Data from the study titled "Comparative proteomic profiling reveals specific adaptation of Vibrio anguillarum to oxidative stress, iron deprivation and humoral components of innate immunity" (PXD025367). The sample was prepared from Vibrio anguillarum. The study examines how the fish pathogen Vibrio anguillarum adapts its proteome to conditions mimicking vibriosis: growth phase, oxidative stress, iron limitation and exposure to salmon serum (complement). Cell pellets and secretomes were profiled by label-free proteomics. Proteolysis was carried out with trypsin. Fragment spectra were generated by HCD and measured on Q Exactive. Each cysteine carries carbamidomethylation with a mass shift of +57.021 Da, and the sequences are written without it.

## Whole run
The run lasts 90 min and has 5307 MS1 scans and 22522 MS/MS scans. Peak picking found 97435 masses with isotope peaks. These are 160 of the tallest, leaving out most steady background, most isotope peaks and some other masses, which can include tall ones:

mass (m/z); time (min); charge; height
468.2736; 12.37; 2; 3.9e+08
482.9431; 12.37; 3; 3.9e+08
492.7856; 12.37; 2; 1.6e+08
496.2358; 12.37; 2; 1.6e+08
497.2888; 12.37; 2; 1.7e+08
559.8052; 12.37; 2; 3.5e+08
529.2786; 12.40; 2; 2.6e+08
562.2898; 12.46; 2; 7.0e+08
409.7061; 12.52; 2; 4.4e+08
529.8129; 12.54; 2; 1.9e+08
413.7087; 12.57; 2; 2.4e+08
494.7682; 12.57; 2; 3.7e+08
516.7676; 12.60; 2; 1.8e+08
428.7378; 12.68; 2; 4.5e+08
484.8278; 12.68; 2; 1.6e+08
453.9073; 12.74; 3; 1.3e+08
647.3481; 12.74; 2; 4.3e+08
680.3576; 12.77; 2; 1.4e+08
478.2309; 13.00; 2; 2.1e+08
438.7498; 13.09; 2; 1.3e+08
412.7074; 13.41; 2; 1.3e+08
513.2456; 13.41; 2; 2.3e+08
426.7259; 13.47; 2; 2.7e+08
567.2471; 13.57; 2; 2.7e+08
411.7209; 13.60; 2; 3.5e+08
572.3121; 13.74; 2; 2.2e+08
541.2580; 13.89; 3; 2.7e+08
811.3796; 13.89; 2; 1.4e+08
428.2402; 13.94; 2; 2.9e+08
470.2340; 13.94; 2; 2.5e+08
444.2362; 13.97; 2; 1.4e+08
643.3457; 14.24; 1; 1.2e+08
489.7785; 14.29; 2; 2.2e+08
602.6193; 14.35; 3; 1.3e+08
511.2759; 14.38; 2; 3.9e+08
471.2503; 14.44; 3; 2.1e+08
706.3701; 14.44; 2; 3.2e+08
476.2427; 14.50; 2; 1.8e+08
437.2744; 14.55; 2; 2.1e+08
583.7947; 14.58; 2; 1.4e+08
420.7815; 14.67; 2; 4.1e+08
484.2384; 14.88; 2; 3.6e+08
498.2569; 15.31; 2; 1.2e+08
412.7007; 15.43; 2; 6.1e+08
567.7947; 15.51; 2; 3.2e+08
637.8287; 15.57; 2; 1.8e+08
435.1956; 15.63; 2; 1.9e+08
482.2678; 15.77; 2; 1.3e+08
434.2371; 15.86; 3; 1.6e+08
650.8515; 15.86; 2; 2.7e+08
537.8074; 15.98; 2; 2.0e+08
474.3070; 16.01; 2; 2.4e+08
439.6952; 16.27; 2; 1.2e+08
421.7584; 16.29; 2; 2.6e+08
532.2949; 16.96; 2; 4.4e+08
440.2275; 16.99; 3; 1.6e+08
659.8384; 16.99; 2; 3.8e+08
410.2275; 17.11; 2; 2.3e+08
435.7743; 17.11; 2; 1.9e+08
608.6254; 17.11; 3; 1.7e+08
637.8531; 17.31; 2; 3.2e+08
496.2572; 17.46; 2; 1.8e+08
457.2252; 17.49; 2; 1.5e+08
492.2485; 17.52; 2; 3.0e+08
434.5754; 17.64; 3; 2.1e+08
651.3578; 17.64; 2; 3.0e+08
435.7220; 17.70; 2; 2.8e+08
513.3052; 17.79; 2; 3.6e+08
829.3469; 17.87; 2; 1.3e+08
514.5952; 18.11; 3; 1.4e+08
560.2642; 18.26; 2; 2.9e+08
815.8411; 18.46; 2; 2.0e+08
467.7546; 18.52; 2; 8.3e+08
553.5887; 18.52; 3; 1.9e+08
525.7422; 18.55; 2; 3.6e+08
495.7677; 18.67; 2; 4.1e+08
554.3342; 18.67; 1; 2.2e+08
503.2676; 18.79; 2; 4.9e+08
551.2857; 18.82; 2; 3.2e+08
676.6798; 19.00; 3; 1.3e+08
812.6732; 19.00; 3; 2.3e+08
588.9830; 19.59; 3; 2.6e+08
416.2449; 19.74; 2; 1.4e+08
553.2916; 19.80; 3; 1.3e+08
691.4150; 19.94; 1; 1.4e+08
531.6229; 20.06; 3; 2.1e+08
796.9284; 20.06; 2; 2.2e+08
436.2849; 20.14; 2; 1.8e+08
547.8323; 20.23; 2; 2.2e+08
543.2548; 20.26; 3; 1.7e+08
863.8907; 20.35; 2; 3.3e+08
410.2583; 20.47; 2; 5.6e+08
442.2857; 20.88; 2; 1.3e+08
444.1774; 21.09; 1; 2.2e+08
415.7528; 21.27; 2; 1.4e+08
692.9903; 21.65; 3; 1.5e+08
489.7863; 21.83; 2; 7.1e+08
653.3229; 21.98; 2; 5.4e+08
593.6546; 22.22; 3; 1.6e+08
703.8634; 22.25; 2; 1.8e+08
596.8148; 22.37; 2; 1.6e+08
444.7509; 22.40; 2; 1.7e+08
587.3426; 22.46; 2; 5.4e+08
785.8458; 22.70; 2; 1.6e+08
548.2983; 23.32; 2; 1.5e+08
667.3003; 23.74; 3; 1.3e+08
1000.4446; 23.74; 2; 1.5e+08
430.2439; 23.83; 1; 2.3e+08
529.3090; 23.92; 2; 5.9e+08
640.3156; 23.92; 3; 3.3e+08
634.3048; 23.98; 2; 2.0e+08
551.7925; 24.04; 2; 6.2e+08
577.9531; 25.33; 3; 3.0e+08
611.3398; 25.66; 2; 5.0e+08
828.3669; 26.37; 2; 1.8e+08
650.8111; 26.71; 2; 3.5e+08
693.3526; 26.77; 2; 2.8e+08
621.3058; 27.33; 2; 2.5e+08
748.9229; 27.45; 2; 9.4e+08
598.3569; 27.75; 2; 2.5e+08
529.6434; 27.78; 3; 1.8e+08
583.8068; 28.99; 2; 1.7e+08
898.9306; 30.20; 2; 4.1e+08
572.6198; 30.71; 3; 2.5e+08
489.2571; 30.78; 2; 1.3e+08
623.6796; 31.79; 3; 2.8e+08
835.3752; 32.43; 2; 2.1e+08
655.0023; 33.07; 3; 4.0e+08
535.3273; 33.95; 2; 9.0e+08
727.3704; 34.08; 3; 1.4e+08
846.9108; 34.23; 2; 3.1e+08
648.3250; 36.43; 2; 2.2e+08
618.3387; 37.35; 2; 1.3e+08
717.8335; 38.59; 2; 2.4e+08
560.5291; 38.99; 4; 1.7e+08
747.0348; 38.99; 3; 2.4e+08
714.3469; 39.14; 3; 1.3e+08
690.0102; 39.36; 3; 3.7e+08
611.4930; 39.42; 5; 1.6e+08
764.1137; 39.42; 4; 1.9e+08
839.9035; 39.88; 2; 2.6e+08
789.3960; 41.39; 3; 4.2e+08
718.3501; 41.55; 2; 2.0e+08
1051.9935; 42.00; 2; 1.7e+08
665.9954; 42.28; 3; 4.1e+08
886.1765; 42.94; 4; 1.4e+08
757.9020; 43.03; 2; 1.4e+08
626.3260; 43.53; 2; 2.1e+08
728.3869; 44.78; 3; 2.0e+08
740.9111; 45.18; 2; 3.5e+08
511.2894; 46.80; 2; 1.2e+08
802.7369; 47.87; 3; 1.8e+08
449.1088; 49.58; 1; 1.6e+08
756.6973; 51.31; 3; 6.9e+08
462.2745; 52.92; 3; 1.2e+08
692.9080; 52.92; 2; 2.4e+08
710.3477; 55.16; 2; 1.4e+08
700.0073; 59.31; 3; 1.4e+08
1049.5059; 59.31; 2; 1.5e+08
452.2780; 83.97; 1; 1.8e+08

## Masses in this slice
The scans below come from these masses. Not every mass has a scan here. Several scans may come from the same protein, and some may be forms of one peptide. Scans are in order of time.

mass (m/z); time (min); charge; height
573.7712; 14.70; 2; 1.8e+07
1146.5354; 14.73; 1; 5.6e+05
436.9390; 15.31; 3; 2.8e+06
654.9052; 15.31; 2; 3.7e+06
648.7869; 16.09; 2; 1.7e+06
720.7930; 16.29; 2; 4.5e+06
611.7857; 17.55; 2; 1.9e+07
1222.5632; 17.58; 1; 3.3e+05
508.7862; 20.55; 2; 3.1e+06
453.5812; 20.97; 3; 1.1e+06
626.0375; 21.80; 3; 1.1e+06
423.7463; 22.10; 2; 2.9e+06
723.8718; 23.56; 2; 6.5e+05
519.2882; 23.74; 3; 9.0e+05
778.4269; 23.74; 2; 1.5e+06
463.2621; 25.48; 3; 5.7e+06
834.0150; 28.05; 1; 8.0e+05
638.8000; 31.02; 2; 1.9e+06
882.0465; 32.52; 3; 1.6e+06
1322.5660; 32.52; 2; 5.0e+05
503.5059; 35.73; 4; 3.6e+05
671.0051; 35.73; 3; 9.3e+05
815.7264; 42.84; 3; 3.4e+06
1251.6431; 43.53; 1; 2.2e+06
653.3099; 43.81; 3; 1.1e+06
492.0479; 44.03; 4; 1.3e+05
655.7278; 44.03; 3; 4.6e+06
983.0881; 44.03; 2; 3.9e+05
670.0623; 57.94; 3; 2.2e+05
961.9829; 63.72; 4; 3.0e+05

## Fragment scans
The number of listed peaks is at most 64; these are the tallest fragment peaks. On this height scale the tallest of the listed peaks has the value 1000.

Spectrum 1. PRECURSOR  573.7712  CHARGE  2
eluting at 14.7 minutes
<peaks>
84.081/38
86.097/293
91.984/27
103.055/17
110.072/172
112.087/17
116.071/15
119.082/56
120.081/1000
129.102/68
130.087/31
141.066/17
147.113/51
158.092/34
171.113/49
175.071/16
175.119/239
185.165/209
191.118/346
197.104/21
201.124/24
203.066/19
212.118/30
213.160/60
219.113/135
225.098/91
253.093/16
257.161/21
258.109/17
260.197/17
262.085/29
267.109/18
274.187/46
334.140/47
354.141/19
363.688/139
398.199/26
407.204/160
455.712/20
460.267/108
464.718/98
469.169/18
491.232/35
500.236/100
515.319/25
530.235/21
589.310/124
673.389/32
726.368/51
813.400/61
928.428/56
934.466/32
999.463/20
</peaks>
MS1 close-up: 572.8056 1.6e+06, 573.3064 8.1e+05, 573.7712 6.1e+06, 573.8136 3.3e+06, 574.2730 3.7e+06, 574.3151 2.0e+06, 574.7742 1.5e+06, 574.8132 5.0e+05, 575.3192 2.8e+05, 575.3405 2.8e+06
Shortlist:
1) FADSHEWVR | secure
From: Glycine cleavage system H protein (gcvH, A0A191WA30)
Ions assigned: imm(H) = 110.072; imm(R-NH3) = 112.087; imm(F) = 120.081; y1-NH3 = 158.092; DS-CO internal = 175.071; y1 = 175.119; a2 = 191.118; SH-CO internal = 197.104; DS internal = 203.066; b2 = 219.113; SH internal = 225.098; y2-NH3 = 257.161; HE internal = 267.109; y2 = 274.187; b3 = 334.140; SHE internal = 354.141; y5++ = 363.688; y6-H2O++ = 398.199; y6++ = 407.204; y7-H2O++ = 455.712; y3 = 460.267; y7++ = 464.718; DSHE internal = 469.169; y8-H2O++ = 491.232; y8++ = 500.236; y4 = 589.310; y5 = 726.368; y6 = 813.400; y7 = 928.428; y8 = 999.463

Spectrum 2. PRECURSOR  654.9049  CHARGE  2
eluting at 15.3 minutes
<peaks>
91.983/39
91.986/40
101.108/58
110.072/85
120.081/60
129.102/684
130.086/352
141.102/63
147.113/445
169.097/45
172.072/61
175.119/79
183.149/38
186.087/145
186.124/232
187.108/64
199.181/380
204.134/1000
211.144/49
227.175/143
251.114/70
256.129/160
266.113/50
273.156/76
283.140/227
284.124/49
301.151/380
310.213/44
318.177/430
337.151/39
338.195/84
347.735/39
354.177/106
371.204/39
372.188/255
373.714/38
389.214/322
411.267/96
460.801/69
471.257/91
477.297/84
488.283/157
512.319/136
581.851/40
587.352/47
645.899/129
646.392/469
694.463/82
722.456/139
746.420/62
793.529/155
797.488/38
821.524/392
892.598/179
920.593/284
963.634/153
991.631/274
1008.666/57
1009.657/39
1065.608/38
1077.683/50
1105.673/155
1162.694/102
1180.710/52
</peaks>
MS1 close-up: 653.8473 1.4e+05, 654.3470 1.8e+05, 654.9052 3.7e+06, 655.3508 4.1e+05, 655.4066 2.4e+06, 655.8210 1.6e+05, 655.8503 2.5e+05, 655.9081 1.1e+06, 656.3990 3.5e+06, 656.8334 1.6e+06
Shortlist:
1) LIERPIVVANGK | secure
From: Arsenate reductase (arsC, A0AAW4ATA6)
Ions assigned: imm(K) = 101.108; y1-H2O = 129.102; y1-NH3 = 130.086; y1 = 147.113; NG internal = 172.072; PI-CO internal = 183.149; AN internal = 186.087; y2-H2O = 186.124; y2-NH3 = 187.108; a2 = 199.181; y2 = 204.134; PI internal = 211.144; b2 = 227.175; y3-NH3 = 301.151; PIV internal = 310.213; y3 = 318.177; y4-H2O = 371.204; y4-NH3 = 372.188; y4 = 389.214; b7++ = 411.267; b8++ = 460.801; y5-NH3 = 471.257; y9++ = 477.297; y5 = 488.283; b4 = 512.319; b11++ = 581.851; y6 = 587.352; precursor-H2O++ = 645.899; precursor-NH3++ = 646.392; a6 = 694.463; b6 = 722.456; a7 = 793.529; y8 = 797.488; b7 = 821.524; a8 = 892.598; b8 = 920.593; a9 = 963.634; b9 = 991.631; y10-NH3 = 1065.608; a10 = 1077.683; b10 = 1105.673; b11 = 1162.694

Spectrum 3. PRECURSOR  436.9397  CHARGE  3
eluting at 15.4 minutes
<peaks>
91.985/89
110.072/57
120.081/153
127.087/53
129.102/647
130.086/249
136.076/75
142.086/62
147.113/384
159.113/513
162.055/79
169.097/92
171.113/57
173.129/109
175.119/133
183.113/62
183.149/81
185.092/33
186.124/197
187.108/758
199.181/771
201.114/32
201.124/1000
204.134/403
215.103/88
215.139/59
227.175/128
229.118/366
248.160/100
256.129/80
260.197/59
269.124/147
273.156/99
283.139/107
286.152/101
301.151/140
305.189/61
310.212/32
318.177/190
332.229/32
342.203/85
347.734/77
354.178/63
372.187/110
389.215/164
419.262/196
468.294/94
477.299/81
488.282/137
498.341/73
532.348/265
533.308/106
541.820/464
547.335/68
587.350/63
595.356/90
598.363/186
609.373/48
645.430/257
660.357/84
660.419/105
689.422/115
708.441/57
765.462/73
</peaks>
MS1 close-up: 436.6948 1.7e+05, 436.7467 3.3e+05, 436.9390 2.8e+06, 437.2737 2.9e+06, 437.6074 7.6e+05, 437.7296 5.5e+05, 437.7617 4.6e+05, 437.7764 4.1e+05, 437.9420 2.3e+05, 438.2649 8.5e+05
Same neutral mass as scan 2, at another charge and at about the same time. Recurring here: that scan's b2, y1, y2, y3, y4, y5, y6 and y9++.
Shortlist:
1) LIERPIVVANGK | secure
From: Arsenate reductase (arsC, A0AAW4ATA6)
Ions assigned: y1-H2O = 129.102; y1-NH3 = 130.086; y1 = 147.113; VA internal = 171.113; y2-H2O = 186.124; y2-NH3 = 187.108; a2 = 199.181; y2 = 204.134; b2 = 227.175; ER internal = 286.152; y3-NH3 = 301.151; b5++ = 305.189; PIV internal = 310.212; y3 = 318.177; y4-NH3 = 372.187; y4 = 389.215; y9++ = 477.299; y5 = 488.282; y10-NH3++ = 533.308; y10++ = 541.820; y6 = 587.350; y11++ = 598.363; b5 = 609.373

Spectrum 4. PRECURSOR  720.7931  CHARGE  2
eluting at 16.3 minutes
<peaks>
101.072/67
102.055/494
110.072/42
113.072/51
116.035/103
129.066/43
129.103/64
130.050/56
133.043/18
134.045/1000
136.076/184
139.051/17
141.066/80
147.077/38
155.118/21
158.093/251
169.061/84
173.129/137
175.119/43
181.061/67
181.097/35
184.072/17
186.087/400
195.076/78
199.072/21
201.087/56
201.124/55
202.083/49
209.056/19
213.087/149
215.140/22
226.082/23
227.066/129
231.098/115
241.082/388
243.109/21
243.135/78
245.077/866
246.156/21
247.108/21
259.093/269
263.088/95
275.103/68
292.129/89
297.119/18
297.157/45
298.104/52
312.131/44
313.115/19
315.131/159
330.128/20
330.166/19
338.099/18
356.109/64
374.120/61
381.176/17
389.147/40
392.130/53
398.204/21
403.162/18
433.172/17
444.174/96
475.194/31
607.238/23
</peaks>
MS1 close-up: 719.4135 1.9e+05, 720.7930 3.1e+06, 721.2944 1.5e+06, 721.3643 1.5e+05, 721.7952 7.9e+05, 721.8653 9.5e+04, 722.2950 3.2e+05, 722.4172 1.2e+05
Shortlist:
1) NAEEYQNSIEED | secure
From: Glycine cleavage system H protein (gcvH, A0A191WA30)
Ions assigned: imm(Q) = 101.072; imm(E) = 102.055; y1-H2O = 116.035; y1 = 134.045; imm(Y) = 136.076; a2 = 158.093; b2-NH3 = 169.061; SI-CO internal = 173.129; NS-H2O internal = 184.072; b2 = 186.087; AE internal = 201.087; SI internal = 201.124; NS internal = 202.083; IE-CO internal = 215.140; EE-CO internal = 231.098; EE-H2O internal = 241.082; QN internal = 243.109; IE internal = 243.135; y2-H2O = 245.077; EE internal = 259.093; y2 = 263.088; YQ internal = 292.129; b3-H2O = 297.119; b3-NH3 = 298.104; b3 = 315.131; AEE internal = 330.128; SIE internal = 330.166; y3-H2O = 374.120; y3 = 392.130; b4 = 444.174; b5 = 607.238

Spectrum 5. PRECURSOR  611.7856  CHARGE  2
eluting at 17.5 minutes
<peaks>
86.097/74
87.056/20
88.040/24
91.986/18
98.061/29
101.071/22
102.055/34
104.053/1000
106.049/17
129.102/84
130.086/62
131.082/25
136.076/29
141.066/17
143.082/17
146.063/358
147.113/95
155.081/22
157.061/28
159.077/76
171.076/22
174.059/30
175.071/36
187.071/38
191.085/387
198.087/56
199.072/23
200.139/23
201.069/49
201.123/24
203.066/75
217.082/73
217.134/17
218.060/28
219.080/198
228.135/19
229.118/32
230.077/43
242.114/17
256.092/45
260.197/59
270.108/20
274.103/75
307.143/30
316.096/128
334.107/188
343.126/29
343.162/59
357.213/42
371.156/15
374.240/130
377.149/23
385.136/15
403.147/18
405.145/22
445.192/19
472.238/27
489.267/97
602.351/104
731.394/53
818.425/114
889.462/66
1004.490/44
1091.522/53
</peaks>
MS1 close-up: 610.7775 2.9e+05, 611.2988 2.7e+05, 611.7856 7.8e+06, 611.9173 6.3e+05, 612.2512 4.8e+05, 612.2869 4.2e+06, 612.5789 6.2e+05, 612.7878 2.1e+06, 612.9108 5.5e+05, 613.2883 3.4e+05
Shortlist:
1) MSDASELDNLK | secure
From: Glycine cleavage system H protein (gcvH, A0A191WA30)
Ions assigned: imm(L/I) = 86.097; imm(N) = 87.056; imm(D) = 88.040; imm(E) = 102.055; imm(M) = 104.053; y1-H2O = 129.102; y1-NH3 = 130.086; AS-CO internal = 131.082; AS-H2O internal = 141.066; y1 = 147.113; AS internal = 159.077; SD-CO internal = 175.071; DA internal = 187.071; a2 = 191.085; SE-H2O internal = 199.072; NL-CO internal = 200.139; b2-H2O = 201.069; LD-CO internal = 201.123; SD internal = 203.066; SE internal = 217.082; b2 = 219.080; NL internal = 228.135; LD internal = 229.118; DN internal = 230.077; SDA-H2O internal = 256.092; y2 = 260.197; SDA internal = 274.103; b3-H2O = 316.096; b3 = 334.107; LDN internal = 343.162; y3-NH3 = 357.213; y3 = 374.240; a4 = 377.149; DASE internal = 403.147; b4 = 405.145; SELD internal = 445.192; y4-NH3 = 472.238; y4 = 489.267; y5 = 602.351; y6 = 731.394; y7 = 818.425; y8 = 889.462; y9 = 1004.490; y10 = 1091.522

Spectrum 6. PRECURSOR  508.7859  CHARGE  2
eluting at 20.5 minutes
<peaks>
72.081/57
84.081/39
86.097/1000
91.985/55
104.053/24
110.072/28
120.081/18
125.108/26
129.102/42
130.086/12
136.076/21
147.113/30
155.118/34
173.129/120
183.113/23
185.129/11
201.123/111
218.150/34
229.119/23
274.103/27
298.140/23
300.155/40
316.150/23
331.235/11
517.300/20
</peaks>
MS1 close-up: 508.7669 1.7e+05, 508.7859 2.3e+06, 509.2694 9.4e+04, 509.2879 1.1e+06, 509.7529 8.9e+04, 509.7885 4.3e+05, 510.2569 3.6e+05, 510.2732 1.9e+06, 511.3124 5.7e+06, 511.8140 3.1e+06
Shortlist:
1) LSDAIADIAK | secure
From: Chaperone SurA (surA, A0ABR9Z609)
Ions assigned: imm(K-NH3) = 84.081; imm(L/I) = 86.097; y1-H2O = 129.102; y1-NH3 = 130.086; y1 = 147.113; a2 = 173.129; b2-H2O = 183.113; AI internal = 185.129; b2 = 201.123; y2 = 218.150; DI internal = 229.119; SDA internal = 274.103; b3-H2O = 298.140; DAI internal = 300.155; b3 = 316.150; y3 = 331.235; y5 = 517.300

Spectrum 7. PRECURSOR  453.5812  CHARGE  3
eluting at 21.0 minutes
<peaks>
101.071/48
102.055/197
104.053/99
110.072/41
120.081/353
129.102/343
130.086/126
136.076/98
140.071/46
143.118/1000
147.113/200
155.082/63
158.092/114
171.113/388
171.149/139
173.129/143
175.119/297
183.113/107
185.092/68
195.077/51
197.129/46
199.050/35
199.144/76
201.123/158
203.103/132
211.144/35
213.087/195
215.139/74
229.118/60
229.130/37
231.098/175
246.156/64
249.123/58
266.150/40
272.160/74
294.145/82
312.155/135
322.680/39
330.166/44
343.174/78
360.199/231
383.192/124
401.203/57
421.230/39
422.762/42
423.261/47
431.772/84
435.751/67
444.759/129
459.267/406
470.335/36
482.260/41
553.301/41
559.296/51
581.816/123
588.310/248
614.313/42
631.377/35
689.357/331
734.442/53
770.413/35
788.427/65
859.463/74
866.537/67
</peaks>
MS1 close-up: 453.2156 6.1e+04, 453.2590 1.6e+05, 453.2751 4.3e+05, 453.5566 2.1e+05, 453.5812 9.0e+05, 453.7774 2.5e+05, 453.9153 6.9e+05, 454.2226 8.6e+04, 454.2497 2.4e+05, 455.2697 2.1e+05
Shortlist:
1) GLETVAVTEVNAR | secure
From: Chaperone SurA (surA, A0ABR9Z609)
Ions assigned: imm(E) = 102.055; a2 = 143.118; y1-NH3 = 158.092; b2 = 171.113; TV-CO internal = 173.129; y1 = 175.119; TV-H2O internal = 183.113; TV internal = 201.123; ET-CO internal = 203.103; ET-H2O internal = 213.087; EV internal = 229.118; y2-NH3 = 229.130; ET internal = 231.098; y2 = 246.156; a3 = 272.160; ETV-H2O internal = 312.155; ETV internal = 330.166; y3-NH3 = 343.174; y3 = 360.199; b4-H2O = 383.192; b4 = 401.203; y8-H2O++ = 421.230; y4 = 459.267; b5-H2O = 482.260; b6-H2O = 553.301; y5 = 588.310; y6 = 689.357; y7-H2O = 770.413; y7 = 788.427; y8 = 859.463

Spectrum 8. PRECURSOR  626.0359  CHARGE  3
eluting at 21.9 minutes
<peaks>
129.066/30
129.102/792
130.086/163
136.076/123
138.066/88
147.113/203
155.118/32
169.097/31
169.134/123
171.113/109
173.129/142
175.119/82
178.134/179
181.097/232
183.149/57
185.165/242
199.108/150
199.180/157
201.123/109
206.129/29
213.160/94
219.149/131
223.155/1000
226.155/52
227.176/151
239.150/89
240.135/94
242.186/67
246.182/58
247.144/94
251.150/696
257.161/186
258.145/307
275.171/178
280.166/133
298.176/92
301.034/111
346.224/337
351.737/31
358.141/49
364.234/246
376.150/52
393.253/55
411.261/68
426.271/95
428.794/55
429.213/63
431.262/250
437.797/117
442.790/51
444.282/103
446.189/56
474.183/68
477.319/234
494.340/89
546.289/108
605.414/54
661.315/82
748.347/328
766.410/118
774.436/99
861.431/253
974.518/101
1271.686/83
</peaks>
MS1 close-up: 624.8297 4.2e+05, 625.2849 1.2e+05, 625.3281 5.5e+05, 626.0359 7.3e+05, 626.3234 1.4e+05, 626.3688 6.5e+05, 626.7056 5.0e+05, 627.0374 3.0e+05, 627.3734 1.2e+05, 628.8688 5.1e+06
Shortlist:
1) HILIKPTVILSDDGVQK | secure
From: Chaperone SurA (surA, A0ABR9Z609)
Ions assigned: y1-H2O = 129.102; y1-NH3 = 130.086; y1 = 147.113; PT-CO internal = 171.113; TV-CO internal = 173.129; PT-H2O internal = 181.097; VI-CO internal = 185.165; PT internal = 199.108; IL-CO internal = 199.180; TV internal = 201.123; VI internal = 213.160; a2 = 223.155; KP internal = 226.155; IL internal = 227.176; IK internal = 242.186; b2 = 251.150; y2-H2O = 257.161; y2-NH3 = 258.145; y2 = 275.171; PTV-H2O internal = 280.166; PTV internal = 298.176; b3-H2O = 346.224; b6++ = 351.737; b3 = 364.234; b7-H2O++ = 393.253; PTVI internal = 411.261; KPTV internal = 426.271; y4 = 431.262; b8-H2O++ = 442.790; b4 = 477.319; y5 = 546.289; b5 = 605.414; y6 = 661.315; y7 = 748.347; y8 = 861.431; y9 = 974.518; y12 = 1271.686

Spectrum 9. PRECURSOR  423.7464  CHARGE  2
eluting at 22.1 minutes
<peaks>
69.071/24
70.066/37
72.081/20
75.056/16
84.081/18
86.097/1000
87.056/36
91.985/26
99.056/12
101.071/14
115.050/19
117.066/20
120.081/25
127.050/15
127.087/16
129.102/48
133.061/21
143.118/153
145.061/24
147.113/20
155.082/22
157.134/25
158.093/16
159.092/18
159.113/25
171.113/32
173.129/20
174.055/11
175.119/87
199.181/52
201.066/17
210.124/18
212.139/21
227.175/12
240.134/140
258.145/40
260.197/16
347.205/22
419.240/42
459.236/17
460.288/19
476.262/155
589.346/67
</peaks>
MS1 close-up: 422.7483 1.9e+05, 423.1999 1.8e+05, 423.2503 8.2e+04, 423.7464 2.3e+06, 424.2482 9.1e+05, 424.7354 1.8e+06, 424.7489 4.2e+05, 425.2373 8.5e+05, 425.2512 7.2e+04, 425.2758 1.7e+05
Shortlist:
1) GSIIGPFR | secure
From: Chaperone SurA (surA, A0ABR9Z609)
Ions assigned: imm(P) = 70.066; imm(L/I) = 86.097; a2 = 117.066; imm(F) = 120.081; b2-H2O = 127.050; GP-CO internal = 127.087; IG-CO internal = 143.118; b2 = 145.061; GP internal = 155.082; y1-NH3 = 158.093; IG internal = 171.113; y1 = 175.119; II-CO internal = 199.181; II internal = 227.175; b3-H2O = 240.134; b3 = 258.145; y3 = 419.240; y4-NH3 = 459.236; y4 = 476.262; y5 = 589.346

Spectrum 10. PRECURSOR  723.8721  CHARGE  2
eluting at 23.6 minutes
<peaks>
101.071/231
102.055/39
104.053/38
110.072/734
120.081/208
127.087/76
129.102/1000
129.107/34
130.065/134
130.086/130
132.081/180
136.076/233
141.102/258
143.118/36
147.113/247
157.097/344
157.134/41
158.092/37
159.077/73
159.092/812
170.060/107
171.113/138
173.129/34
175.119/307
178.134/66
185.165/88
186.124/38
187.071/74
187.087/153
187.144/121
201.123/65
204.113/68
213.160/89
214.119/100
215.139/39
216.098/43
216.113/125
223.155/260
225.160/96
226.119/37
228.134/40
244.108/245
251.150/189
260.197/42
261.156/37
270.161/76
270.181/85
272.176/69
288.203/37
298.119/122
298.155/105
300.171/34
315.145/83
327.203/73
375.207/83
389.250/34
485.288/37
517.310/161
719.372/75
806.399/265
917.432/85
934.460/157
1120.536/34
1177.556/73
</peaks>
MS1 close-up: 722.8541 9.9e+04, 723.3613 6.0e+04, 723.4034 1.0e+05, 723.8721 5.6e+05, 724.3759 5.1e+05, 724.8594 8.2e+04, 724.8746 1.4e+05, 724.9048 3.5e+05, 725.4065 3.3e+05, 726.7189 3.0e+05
Shortlist:
1) GVLGWQSSDQTIR | secure
From: Cbb3-type cytochrome c oxidase subunit (ccoP, A0A191W3Q4)
Ions assigned: imm(Q) = 101.071; a2 = 129.102; b2 = 157.097; y1-NH3 = 158.092; imm(W) = 159.092; y1 = 175.119; b3 = 270.181; y2 = 288.203; b4 = 327.203; y3 = 389.250; y4 = 517.310; y6 = 719.372; y7 = 806.399; y8-NH3 = 917.432; y8 = 934.460; y9 = 1120.536; y10 = 1177.556

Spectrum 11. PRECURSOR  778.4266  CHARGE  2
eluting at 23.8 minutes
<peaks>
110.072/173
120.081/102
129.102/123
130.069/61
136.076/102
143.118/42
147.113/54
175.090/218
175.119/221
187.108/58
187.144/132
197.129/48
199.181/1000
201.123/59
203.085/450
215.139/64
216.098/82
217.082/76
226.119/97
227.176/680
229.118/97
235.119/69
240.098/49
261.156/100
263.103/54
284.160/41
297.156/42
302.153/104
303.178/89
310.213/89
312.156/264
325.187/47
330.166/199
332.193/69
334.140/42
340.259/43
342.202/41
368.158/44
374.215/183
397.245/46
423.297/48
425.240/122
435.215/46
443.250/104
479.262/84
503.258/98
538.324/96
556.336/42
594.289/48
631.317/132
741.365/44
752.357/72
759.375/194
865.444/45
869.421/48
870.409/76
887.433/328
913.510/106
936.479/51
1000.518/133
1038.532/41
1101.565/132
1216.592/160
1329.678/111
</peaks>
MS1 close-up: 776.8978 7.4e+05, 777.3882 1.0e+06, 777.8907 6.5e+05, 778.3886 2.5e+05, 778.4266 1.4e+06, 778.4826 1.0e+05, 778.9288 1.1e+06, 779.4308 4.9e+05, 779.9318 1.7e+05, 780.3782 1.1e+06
Shortlist:
1) LIIDTIQQQEAQR | secure
From: Chaperone SurA (surA, A0ABR9Z609)
Ions assigned: y1 = 175.119; TI-CO internal = 187.144; TI-H2O internal = 197.129; a2 = 199.181; ID-CO internal = 201.123; TI internal = 215.139; DT internal = 217.082; b2 = 227.176; ID internal = 229.118; y2 = 303.178; IDT-H2O internal = 312.156; IDT internal = 330.166; b3 = 340.259; IID internal = 342.202; y3 = 374.215; y7-H2O++ = 435.215; IIDT internal = 443.250; y4 = 503.258; b5-H2O = 538.324; b5 = 556.336; y5 = 631.317; y6-H2O = 741.365; y6 = 759.375; y7-H2O = 869.421; y7-NH3 = 870.409; y7 = 887.433; y8 = 1000.518; y9 = 1101.565; y10 = 1216.592; y11 = 1329.678

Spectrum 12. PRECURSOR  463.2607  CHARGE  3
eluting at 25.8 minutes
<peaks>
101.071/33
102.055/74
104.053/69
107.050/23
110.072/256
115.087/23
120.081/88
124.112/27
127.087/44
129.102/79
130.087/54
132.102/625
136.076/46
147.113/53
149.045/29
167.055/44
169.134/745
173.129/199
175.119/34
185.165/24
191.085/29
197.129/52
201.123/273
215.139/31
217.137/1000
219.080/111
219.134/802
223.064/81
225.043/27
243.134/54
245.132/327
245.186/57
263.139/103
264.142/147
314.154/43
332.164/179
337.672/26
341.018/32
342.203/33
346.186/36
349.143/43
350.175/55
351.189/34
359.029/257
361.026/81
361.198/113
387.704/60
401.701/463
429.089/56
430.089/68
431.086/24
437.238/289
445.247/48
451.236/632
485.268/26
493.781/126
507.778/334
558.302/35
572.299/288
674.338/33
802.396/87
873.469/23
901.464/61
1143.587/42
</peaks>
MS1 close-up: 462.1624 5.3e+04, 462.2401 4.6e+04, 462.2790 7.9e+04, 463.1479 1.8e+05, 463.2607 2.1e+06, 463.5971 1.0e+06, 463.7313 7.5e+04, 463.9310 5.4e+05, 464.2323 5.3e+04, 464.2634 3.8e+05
Shortlist:
1) HGRPPEQVLEIL | secure
From: Arsenate reductase (arsC, A0AAW4ATA6)
Ions assigned: imm(Q) = 101.071; imm(E) = 102.055; imm(H) = 110.072; y1 = 132.102; y2 = 245.186; b5-H2O++ = 264.142; b6++ = 337.672; VLE internal = 342.203; b3 = 351.189; b7++ = 401.701; b8++ = 451.236; b9++ = 507.778; b10++ = 572.299; b6 = 674.338; b7 = 802.396; a8 = 873.469; b8 = 901.464; b10 = 1143.587

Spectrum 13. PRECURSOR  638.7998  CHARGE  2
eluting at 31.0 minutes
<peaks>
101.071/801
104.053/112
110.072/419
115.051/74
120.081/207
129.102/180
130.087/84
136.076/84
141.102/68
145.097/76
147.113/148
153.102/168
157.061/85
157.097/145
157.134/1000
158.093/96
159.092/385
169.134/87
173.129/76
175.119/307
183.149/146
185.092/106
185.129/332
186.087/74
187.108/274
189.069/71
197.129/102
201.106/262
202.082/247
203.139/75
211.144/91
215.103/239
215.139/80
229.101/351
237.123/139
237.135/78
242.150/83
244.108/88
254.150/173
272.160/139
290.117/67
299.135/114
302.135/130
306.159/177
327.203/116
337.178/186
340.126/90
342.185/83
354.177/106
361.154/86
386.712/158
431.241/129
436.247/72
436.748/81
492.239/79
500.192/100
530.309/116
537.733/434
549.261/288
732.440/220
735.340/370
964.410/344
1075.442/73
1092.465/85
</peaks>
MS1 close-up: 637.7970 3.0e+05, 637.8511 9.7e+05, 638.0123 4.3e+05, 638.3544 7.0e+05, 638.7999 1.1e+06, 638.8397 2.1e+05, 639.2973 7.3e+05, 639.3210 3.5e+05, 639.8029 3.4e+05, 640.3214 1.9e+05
Shortlist:
1) ALQGGDWGWMR | secure
From: Chaperone SurA (surA, A0ABR9Z609)
Ions assigned: imm(Q) = 101.071; imm(M) = 104.053; a2 = 157.134; y1-NH3 = 158.093; imm(W) = 159.092; y1 = 175.119; b2 = 185.129; y2 = 306.159; y3 = 492.239; y9-H2O++ = 537.733; y4 = 549.261; y5 = 735.340; y8 = 964.410; y9-NH3 = 1075.442; y9 = 1092.465

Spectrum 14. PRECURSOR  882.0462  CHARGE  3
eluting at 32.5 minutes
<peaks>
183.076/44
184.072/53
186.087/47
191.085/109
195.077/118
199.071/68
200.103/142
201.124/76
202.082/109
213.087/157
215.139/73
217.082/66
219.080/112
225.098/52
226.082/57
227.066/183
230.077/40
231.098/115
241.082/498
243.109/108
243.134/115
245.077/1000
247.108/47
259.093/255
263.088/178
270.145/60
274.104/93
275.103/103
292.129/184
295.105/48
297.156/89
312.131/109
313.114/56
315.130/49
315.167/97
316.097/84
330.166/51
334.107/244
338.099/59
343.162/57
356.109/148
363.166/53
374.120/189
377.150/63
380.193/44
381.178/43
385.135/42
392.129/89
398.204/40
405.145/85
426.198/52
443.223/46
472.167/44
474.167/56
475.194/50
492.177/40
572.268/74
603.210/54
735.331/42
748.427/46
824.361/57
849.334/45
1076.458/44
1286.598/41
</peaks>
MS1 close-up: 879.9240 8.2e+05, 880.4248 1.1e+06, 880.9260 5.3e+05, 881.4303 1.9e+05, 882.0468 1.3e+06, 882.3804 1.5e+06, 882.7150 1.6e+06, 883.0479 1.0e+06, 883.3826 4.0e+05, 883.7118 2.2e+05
Relative to scan 5, this peptide measures about 1421.56 Da heavier. Shared peaks include that scan's b2, b3 and b4.
Shortlist:
1) MSDASELDNLKNAEEYQNSIEED | probable
From: Glycine cleavage system H protein (gcvH, A0A191WA30)
Ions assigned: a2 = 191.085; b2 = 219.080; y2-H2O = 245.077; y2 = 263.088; SDA internal = 274.104; NSI-H2O internal = 297.156; NAE internal = 315.130; NSI internal = 315.167; b3-H2O = 316.097; SEL internal = 330.166; b3 = 334.107; LDN internal = 343.162; y3-H2O = 374.120; a4 = 377.150; y3 = 392.129; b4 = 405.145; KNAE internal = 443.223; b5-H2O = 474.167; b5 = 492.177; b6-H2O = 603.210; b15++ = 824.361; b8 = 849.334; b10 = 1076.458

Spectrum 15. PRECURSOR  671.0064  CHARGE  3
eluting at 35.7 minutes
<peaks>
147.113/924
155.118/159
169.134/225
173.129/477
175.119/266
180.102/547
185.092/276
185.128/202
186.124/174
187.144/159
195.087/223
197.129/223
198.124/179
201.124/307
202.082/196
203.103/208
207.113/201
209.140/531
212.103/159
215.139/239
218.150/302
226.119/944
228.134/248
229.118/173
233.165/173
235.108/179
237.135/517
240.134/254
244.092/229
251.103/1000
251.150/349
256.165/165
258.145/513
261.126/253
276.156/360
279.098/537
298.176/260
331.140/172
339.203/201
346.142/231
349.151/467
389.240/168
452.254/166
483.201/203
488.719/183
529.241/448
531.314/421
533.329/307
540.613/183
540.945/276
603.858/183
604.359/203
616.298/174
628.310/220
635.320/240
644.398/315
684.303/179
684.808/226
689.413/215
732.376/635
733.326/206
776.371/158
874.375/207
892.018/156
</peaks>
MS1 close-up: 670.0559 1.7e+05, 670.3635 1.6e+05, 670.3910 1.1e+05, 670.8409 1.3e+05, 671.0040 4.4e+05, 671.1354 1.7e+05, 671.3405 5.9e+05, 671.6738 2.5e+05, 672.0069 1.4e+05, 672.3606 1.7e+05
Shortlist:
1) DYIHVMDLADGHIAALEK | secure
From: UDP-glucose 4-epimerase (galE, A0AAW4BJ69)
Ions assigned: y1 = 147.113; ADG internal = 244.092; a2 = 251.103; IAA internal = 256.165; y2-H2O = 258.145; y2 = 276.156; b2 = 279.098; VMD internal = 346.142; y3 = 389.240; HVMD internal = 483.201; b4 = 529.241; y5 = 531.314; y15+++ = 540.613; y15+++ 13C = 540.945; b5 = 628.310; y6 = 644.398; b12++ = 684.303; b12++ 13C = 684.808; b14++ = 776.371; b7 = 874.375

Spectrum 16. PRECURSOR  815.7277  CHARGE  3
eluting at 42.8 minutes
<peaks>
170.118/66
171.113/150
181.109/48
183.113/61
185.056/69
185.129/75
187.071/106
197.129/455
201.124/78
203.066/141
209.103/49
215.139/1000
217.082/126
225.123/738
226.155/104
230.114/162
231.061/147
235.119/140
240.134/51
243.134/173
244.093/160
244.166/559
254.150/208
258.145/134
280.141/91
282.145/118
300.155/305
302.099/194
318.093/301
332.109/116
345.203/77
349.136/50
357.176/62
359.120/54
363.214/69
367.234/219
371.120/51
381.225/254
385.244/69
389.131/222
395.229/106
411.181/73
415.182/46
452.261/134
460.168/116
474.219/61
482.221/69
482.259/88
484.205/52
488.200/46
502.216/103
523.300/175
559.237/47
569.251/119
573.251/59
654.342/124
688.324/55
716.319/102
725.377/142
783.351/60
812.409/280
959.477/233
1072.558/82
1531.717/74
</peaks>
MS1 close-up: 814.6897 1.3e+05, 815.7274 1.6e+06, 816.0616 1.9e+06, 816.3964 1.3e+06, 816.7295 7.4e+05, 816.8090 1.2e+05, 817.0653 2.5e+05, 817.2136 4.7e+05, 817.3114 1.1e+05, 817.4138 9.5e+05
Shortlist:
1) ELGLSDDALTDDQLFSAMAAHPK | secure
From: Arsenate reductase (arsC, A0AAW4ATA6)
Ions assigned: LG internal = 171.113; AH-CO internal = 181.109; LS-H2O internal = 183.113; SD-H2O internal = 185.056; AL internal = 185.129; DA internal = 187.071; LS internal = 201.124; SD internal = 203.066; AH internal = 209.103; a2 = 215.139; TD internal = 217.082; b2-H2O = 225.123; y2-H2O = 226.155; DD internal = 231.061; HP internal = 235.119; GLS-H2O internal = 240.134; b2 = 243.134; DQ internal = 244.093; y2 = 244.166; GLS internal = 258.145; AAH internal = 280.141; b3-H2O = 282.145; b3 = 300.155; DDA internal = 302.099; SDD internal = 318.093; TDD internal = 332.109; DQL internal = 357.176; DDQ internal = 359.120; y3-H2O = 363.214; y3 = 381.225; SDDA internal = 389.131; b4-H2O = 395.229; MAAH internal = 411.181; DDAL internal = 415.182; y4 = 452.261; TDDQ internal = 460.168; b5-H2O = 482.259; y5 = 523.300; y6 = 654.342; y7 = 725.377; b8-H2O = 783.351; y8 = 812.409; y9 = 959.477; y10 = 1072.558; y14 = 1531.717

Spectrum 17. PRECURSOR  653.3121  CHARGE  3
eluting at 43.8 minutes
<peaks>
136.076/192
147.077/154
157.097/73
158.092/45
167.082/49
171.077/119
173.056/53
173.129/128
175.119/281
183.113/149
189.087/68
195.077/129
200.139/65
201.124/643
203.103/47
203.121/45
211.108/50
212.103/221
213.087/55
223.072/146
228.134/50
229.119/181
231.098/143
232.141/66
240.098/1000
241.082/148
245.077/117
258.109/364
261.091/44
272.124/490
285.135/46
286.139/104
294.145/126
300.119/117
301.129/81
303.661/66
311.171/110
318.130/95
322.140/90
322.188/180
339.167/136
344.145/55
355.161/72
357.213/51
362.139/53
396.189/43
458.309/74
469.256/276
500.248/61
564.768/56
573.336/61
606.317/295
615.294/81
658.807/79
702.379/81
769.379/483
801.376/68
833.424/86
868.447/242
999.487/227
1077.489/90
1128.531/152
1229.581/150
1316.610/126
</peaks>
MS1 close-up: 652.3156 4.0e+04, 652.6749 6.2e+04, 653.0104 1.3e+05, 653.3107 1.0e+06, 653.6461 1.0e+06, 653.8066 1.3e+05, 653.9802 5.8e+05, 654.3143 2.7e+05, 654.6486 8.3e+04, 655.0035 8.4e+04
Shortlist:
1) EQVGDLSTEMVYHFFR | secure
From: Histidine biosynthesis bifunctional protein HisB (hisB, A0A378MWX7)
Ions assigned: imm(Y) = 136.076; VG internal = 157.097; y1-NH3 = 158.092; ST-H2O internal = 171.077; GD internal = 173.056; LS-CO internal = 173.129; y1 = 175.119; LS-H2O internal = 183.113; ST internal = 189.087; QV-CO internal = 200.139; LS internal = 201.124; TE-CO internal = 203.103; TE-H2O internal = 213.087; QV internal = 228.134; TE internal = 231.098; b2-H2O = 240.098; b2-NH3 = 241.082; b2 = 258.109; EM internal = 261.091; VGD internal = 272.124; HF internal = 285.135; GDL internal = 286.139; STE-H2O internal = 300.119; YH internal = 301.129; y4++ = 303.661; STE internal = 318.130; y2 = 322.188; b3-H2O = 339.167; TEM internal = 362.139; b4-H2O = 396.189; y3 = 469.256; y7++ = 500.248; y8++ = 564.768; y4 = 606.317; y9++ = 615.294; y10++ = 658.807; y5 = 769.379; y13++ = 801.376; y6 = 868.447; y7 = 999.487; y8 = 1128.531; y9 = 1229.581; y10 = 1316.610
Looks chimeric with: DLDEMEDILGR (2+), giving b2 = 229.119; y2 = 232.141; b3 = 344.145; y4 = 458.309; y5 = 573.336; y6 = 702.379; y7 = 833.424; y9 = 1077.489

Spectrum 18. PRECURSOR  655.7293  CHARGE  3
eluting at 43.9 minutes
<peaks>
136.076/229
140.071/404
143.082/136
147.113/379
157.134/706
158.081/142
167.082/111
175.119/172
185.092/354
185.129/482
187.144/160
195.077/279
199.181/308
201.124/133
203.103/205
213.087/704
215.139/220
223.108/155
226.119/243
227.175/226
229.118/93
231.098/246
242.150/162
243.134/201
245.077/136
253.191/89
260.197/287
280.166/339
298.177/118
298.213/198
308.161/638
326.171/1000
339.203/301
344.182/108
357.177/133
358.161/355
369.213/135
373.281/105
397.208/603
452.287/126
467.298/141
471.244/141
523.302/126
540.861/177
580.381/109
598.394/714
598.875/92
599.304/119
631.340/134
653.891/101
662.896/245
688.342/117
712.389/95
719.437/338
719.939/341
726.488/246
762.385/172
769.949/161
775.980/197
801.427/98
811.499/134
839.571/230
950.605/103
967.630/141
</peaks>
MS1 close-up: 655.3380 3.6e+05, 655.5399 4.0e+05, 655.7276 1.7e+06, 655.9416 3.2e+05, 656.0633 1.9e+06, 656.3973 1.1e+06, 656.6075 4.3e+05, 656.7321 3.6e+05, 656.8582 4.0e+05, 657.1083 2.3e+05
Shortlist:
1) ETLALLEDLQLKPQIIK | secure
From: Arsenate reductase (arsC, A0AAW4ATA6)
Ions assigned: y1 = 147.113; LA-CO internal = 157.134; LA internal = 185.129; y3++ = 187.144; LL-CO internal = 199.181; DL-CO internal = 201.124; a2 = 203.103; b2-H2O = 213.087; TL internal = 215.139; PQ internal = 226.119; LL internal = 227.175; DL internal = 229.118; b2 = 231.098; LQ internal = 242.150; LE internal = 243.134; ED internal = 245.077; y2 = 260.197; LAL internal = 298.213; b3-H2O = 326.171; PQI internal = 339.203; b3 = 344.182; DLQ internal = 357.177; LED internal = 358.161; y3 = 373.281; b4-H2O = 397.208; PQII internal = 452.287; QLKP internal = 467.298; LLED internal = 471.244; y9++ = 540.861; y5 = 598.394; y11-H2O++ = 653.891; y11++ = 662.896; y12++ = 719.437; y12++ 13C = 719.939; y6 = 726.488; y13++ = 775.980; y14++ = 811.499; y7 = 839.571; y8-NH3 = 950.605; y8 = 967.630

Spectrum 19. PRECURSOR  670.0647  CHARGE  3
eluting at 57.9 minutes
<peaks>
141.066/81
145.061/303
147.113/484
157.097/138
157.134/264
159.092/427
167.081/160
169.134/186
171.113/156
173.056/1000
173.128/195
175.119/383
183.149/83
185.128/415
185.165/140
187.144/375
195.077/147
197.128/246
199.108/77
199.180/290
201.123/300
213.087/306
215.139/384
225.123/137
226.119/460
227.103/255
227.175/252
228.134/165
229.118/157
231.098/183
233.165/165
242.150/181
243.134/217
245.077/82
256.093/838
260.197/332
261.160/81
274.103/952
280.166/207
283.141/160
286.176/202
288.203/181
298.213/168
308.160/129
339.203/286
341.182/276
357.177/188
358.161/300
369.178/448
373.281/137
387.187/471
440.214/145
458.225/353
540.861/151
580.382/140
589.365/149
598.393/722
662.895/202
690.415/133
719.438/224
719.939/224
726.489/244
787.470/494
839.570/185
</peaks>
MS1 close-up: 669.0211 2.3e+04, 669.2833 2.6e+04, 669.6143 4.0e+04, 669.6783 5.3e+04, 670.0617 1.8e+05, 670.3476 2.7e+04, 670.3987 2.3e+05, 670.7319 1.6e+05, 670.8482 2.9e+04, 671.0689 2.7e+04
Shortlist:
1) ETLALLEDRQLKPQIIK | favoured
From: a variant or close relative of Arsenate reductase (arsC, A0AAW4ATA6), if the peptide is right
Ions assigned: y1 = 147.113; y3++ = 187.144; b2-H2O = 213.087; b2 = 231.098; y2 = 260.197; y3 = 373.281; y5 = 598.393; y6 = 726.489; y7 = 839.570

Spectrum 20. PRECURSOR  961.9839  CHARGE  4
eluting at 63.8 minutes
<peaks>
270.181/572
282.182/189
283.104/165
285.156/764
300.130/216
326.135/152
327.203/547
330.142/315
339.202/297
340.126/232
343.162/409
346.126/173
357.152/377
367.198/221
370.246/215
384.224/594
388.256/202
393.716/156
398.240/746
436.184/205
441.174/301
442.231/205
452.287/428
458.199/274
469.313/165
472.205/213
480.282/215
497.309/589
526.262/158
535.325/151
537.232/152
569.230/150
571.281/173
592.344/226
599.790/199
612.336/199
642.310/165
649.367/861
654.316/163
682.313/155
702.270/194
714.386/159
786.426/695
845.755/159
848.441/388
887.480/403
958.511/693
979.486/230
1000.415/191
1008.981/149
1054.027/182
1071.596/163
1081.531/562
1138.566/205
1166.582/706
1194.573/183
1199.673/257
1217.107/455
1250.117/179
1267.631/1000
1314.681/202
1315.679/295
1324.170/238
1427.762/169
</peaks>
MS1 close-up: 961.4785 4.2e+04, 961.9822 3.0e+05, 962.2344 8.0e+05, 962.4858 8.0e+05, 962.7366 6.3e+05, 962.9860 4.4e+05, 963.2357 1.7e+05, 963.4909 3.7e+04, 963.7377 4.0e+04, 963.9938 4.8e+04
Shortlist:
1) VAVNLDETGGNQITTGLGFFDHMLDQIATHGGFQLK | secure
From: Histidine biosynthesis bifunctional protein HisB (hisB, A0A378MWX7)
Ions assigned: b3 = 270.181; AVN internal = 285.156; GNQ internal = 300.130; VNL internal = 327.203; TGGN internal = 330.142; NLD internal = 343.162; DET internal = 346.126; GGNQ internal = 357.152; b4-NH3 = 367.198; y3-H2O = 370.246; b4 = 384.224; y3 = 388.256; y7++ = 393.716; AVNL internal = 398.240; VNLD internal = 442.231; a5 = 469.313; NLDE internal = 472.205; b5-NH3 = 480.282; b5 = 497.309; y4 = 535.325; y5 = 592.344; b6 = 612.336; y6 = 649.367; y13++ = 714.386; y7 = 786.426; y15++ = 848.441; y8 = 887.480; y9 = 958.511; y17++ = 979.486; y10 = 1071.596; y19++ = 1081.531; y21++ = 1166.582; y22++ = 1217.107; y23++ = 1267.631; y12 = 1314.681; y12 13C = 1315.679; y24++ = 1324.170; y13 = 1427.762

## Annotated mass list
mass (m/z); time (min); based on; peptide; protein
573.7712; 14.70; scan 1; FADSHEWVR; gcvH
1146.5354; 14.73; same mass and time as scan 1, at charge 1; FADSHEWVR; gcvH
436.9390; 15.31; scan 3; LIERPIVVANGK; arsC
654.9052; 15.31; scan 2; LIERPIVVANGK; arsC
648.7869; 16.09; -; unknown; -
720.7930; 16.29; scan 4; NAEEYQNSIEED; gcvH
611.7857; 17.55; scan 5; MSDASELDNLK; gcvH
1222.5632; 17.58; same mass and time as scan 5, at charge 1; MSDASELDNLK; gcvH
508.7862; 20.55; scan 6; LSDAIADIAK; surA
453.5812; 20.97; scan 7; GLETVAVTEVNAR; surA
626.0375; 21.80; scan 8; HILIKPTVILSDDGVQK; surA
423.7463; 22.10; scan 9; GSIIGPFR; surA
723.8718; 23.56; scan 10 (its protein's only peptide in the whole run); GVLGWQSSDQTIR; ccoP (rests on one peptide)
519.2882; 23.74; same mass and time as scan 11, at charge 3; LIIDTIQQQEAQR; surA
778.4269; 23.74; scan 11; LIIDTIQQQEAQR; surA
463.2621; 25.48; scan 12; HGRPPEQVLEIL; arsC
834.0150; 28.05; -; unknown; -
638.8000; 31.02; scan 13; ALQGGDWGWMR; surA
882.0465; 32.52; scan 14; MSDASELDNLKNAEEYQNSIEED; gcvH
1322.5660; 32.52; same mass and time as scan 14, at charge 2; MSDASELDNLKNAEEYQNSIEED; gcvH
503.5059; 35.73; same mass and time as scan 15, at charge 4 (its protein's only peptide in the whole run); DYIHVMDLADGHIAALEK; galE (rests on one peptide)
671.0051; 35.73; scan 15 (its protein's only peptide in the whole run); DYIHVMDLADGHIAALEK; galE (rests on one peptide)
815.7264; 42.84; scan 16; ELGLSDDALTDDQLFSAMAAHPK; arsC
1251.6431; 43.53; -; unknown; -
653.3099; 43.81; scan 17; EQVGDLSTEMVYHFFR; hisB
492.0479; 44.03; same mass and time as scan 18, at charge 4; ETLALLEDLQLKPQIIK; arsC
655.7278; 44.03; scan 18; ETLALLEDLQLKPQIIK; arsC
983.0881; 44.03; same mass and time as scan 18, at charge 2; ETLALLEDLQLKPQIIK; arsC
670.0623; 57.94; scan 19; ETLALLEDRQLKPQIIK (uncertain); a variant or close relative of arsC, if the peptide is right
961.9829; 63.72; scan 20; VAVNLDETGGNQITTGLGFFDHMLDQIATHGGFQLK; hisB

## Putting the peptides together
- Scans 1, 4, 5 and 14: 4 peptides of Glycine cleavage system H protein (gcvH, A0A191WA30). These scans cover residues 7-15 and 104-126 of its 126 residues.
- Scans 2, 3, 12, 16 and 18: 4 peptides of Arsenate reductase (arsC, A0AAW4ATA6). These scans cover residues 16-32, 68-102 and 105-116 of its 116 residues. Scan 19 may belong here too.
- Scans 6, 7, 8, 9, 11 and 13: 6 peptides of Chaperone SurA (surA, A0ABR9Z609). These scans cover residues 76-88, 98-107, 224-234, 252-259 and 274-303 of its 431 residues.
- Scans 17 and 20: 2 peptides of Histidine biosynthesis bifunctional protein HisB (hisB, A0A378MWX7). These scans cover residues 184-219 and 290-305 of its 357 residues.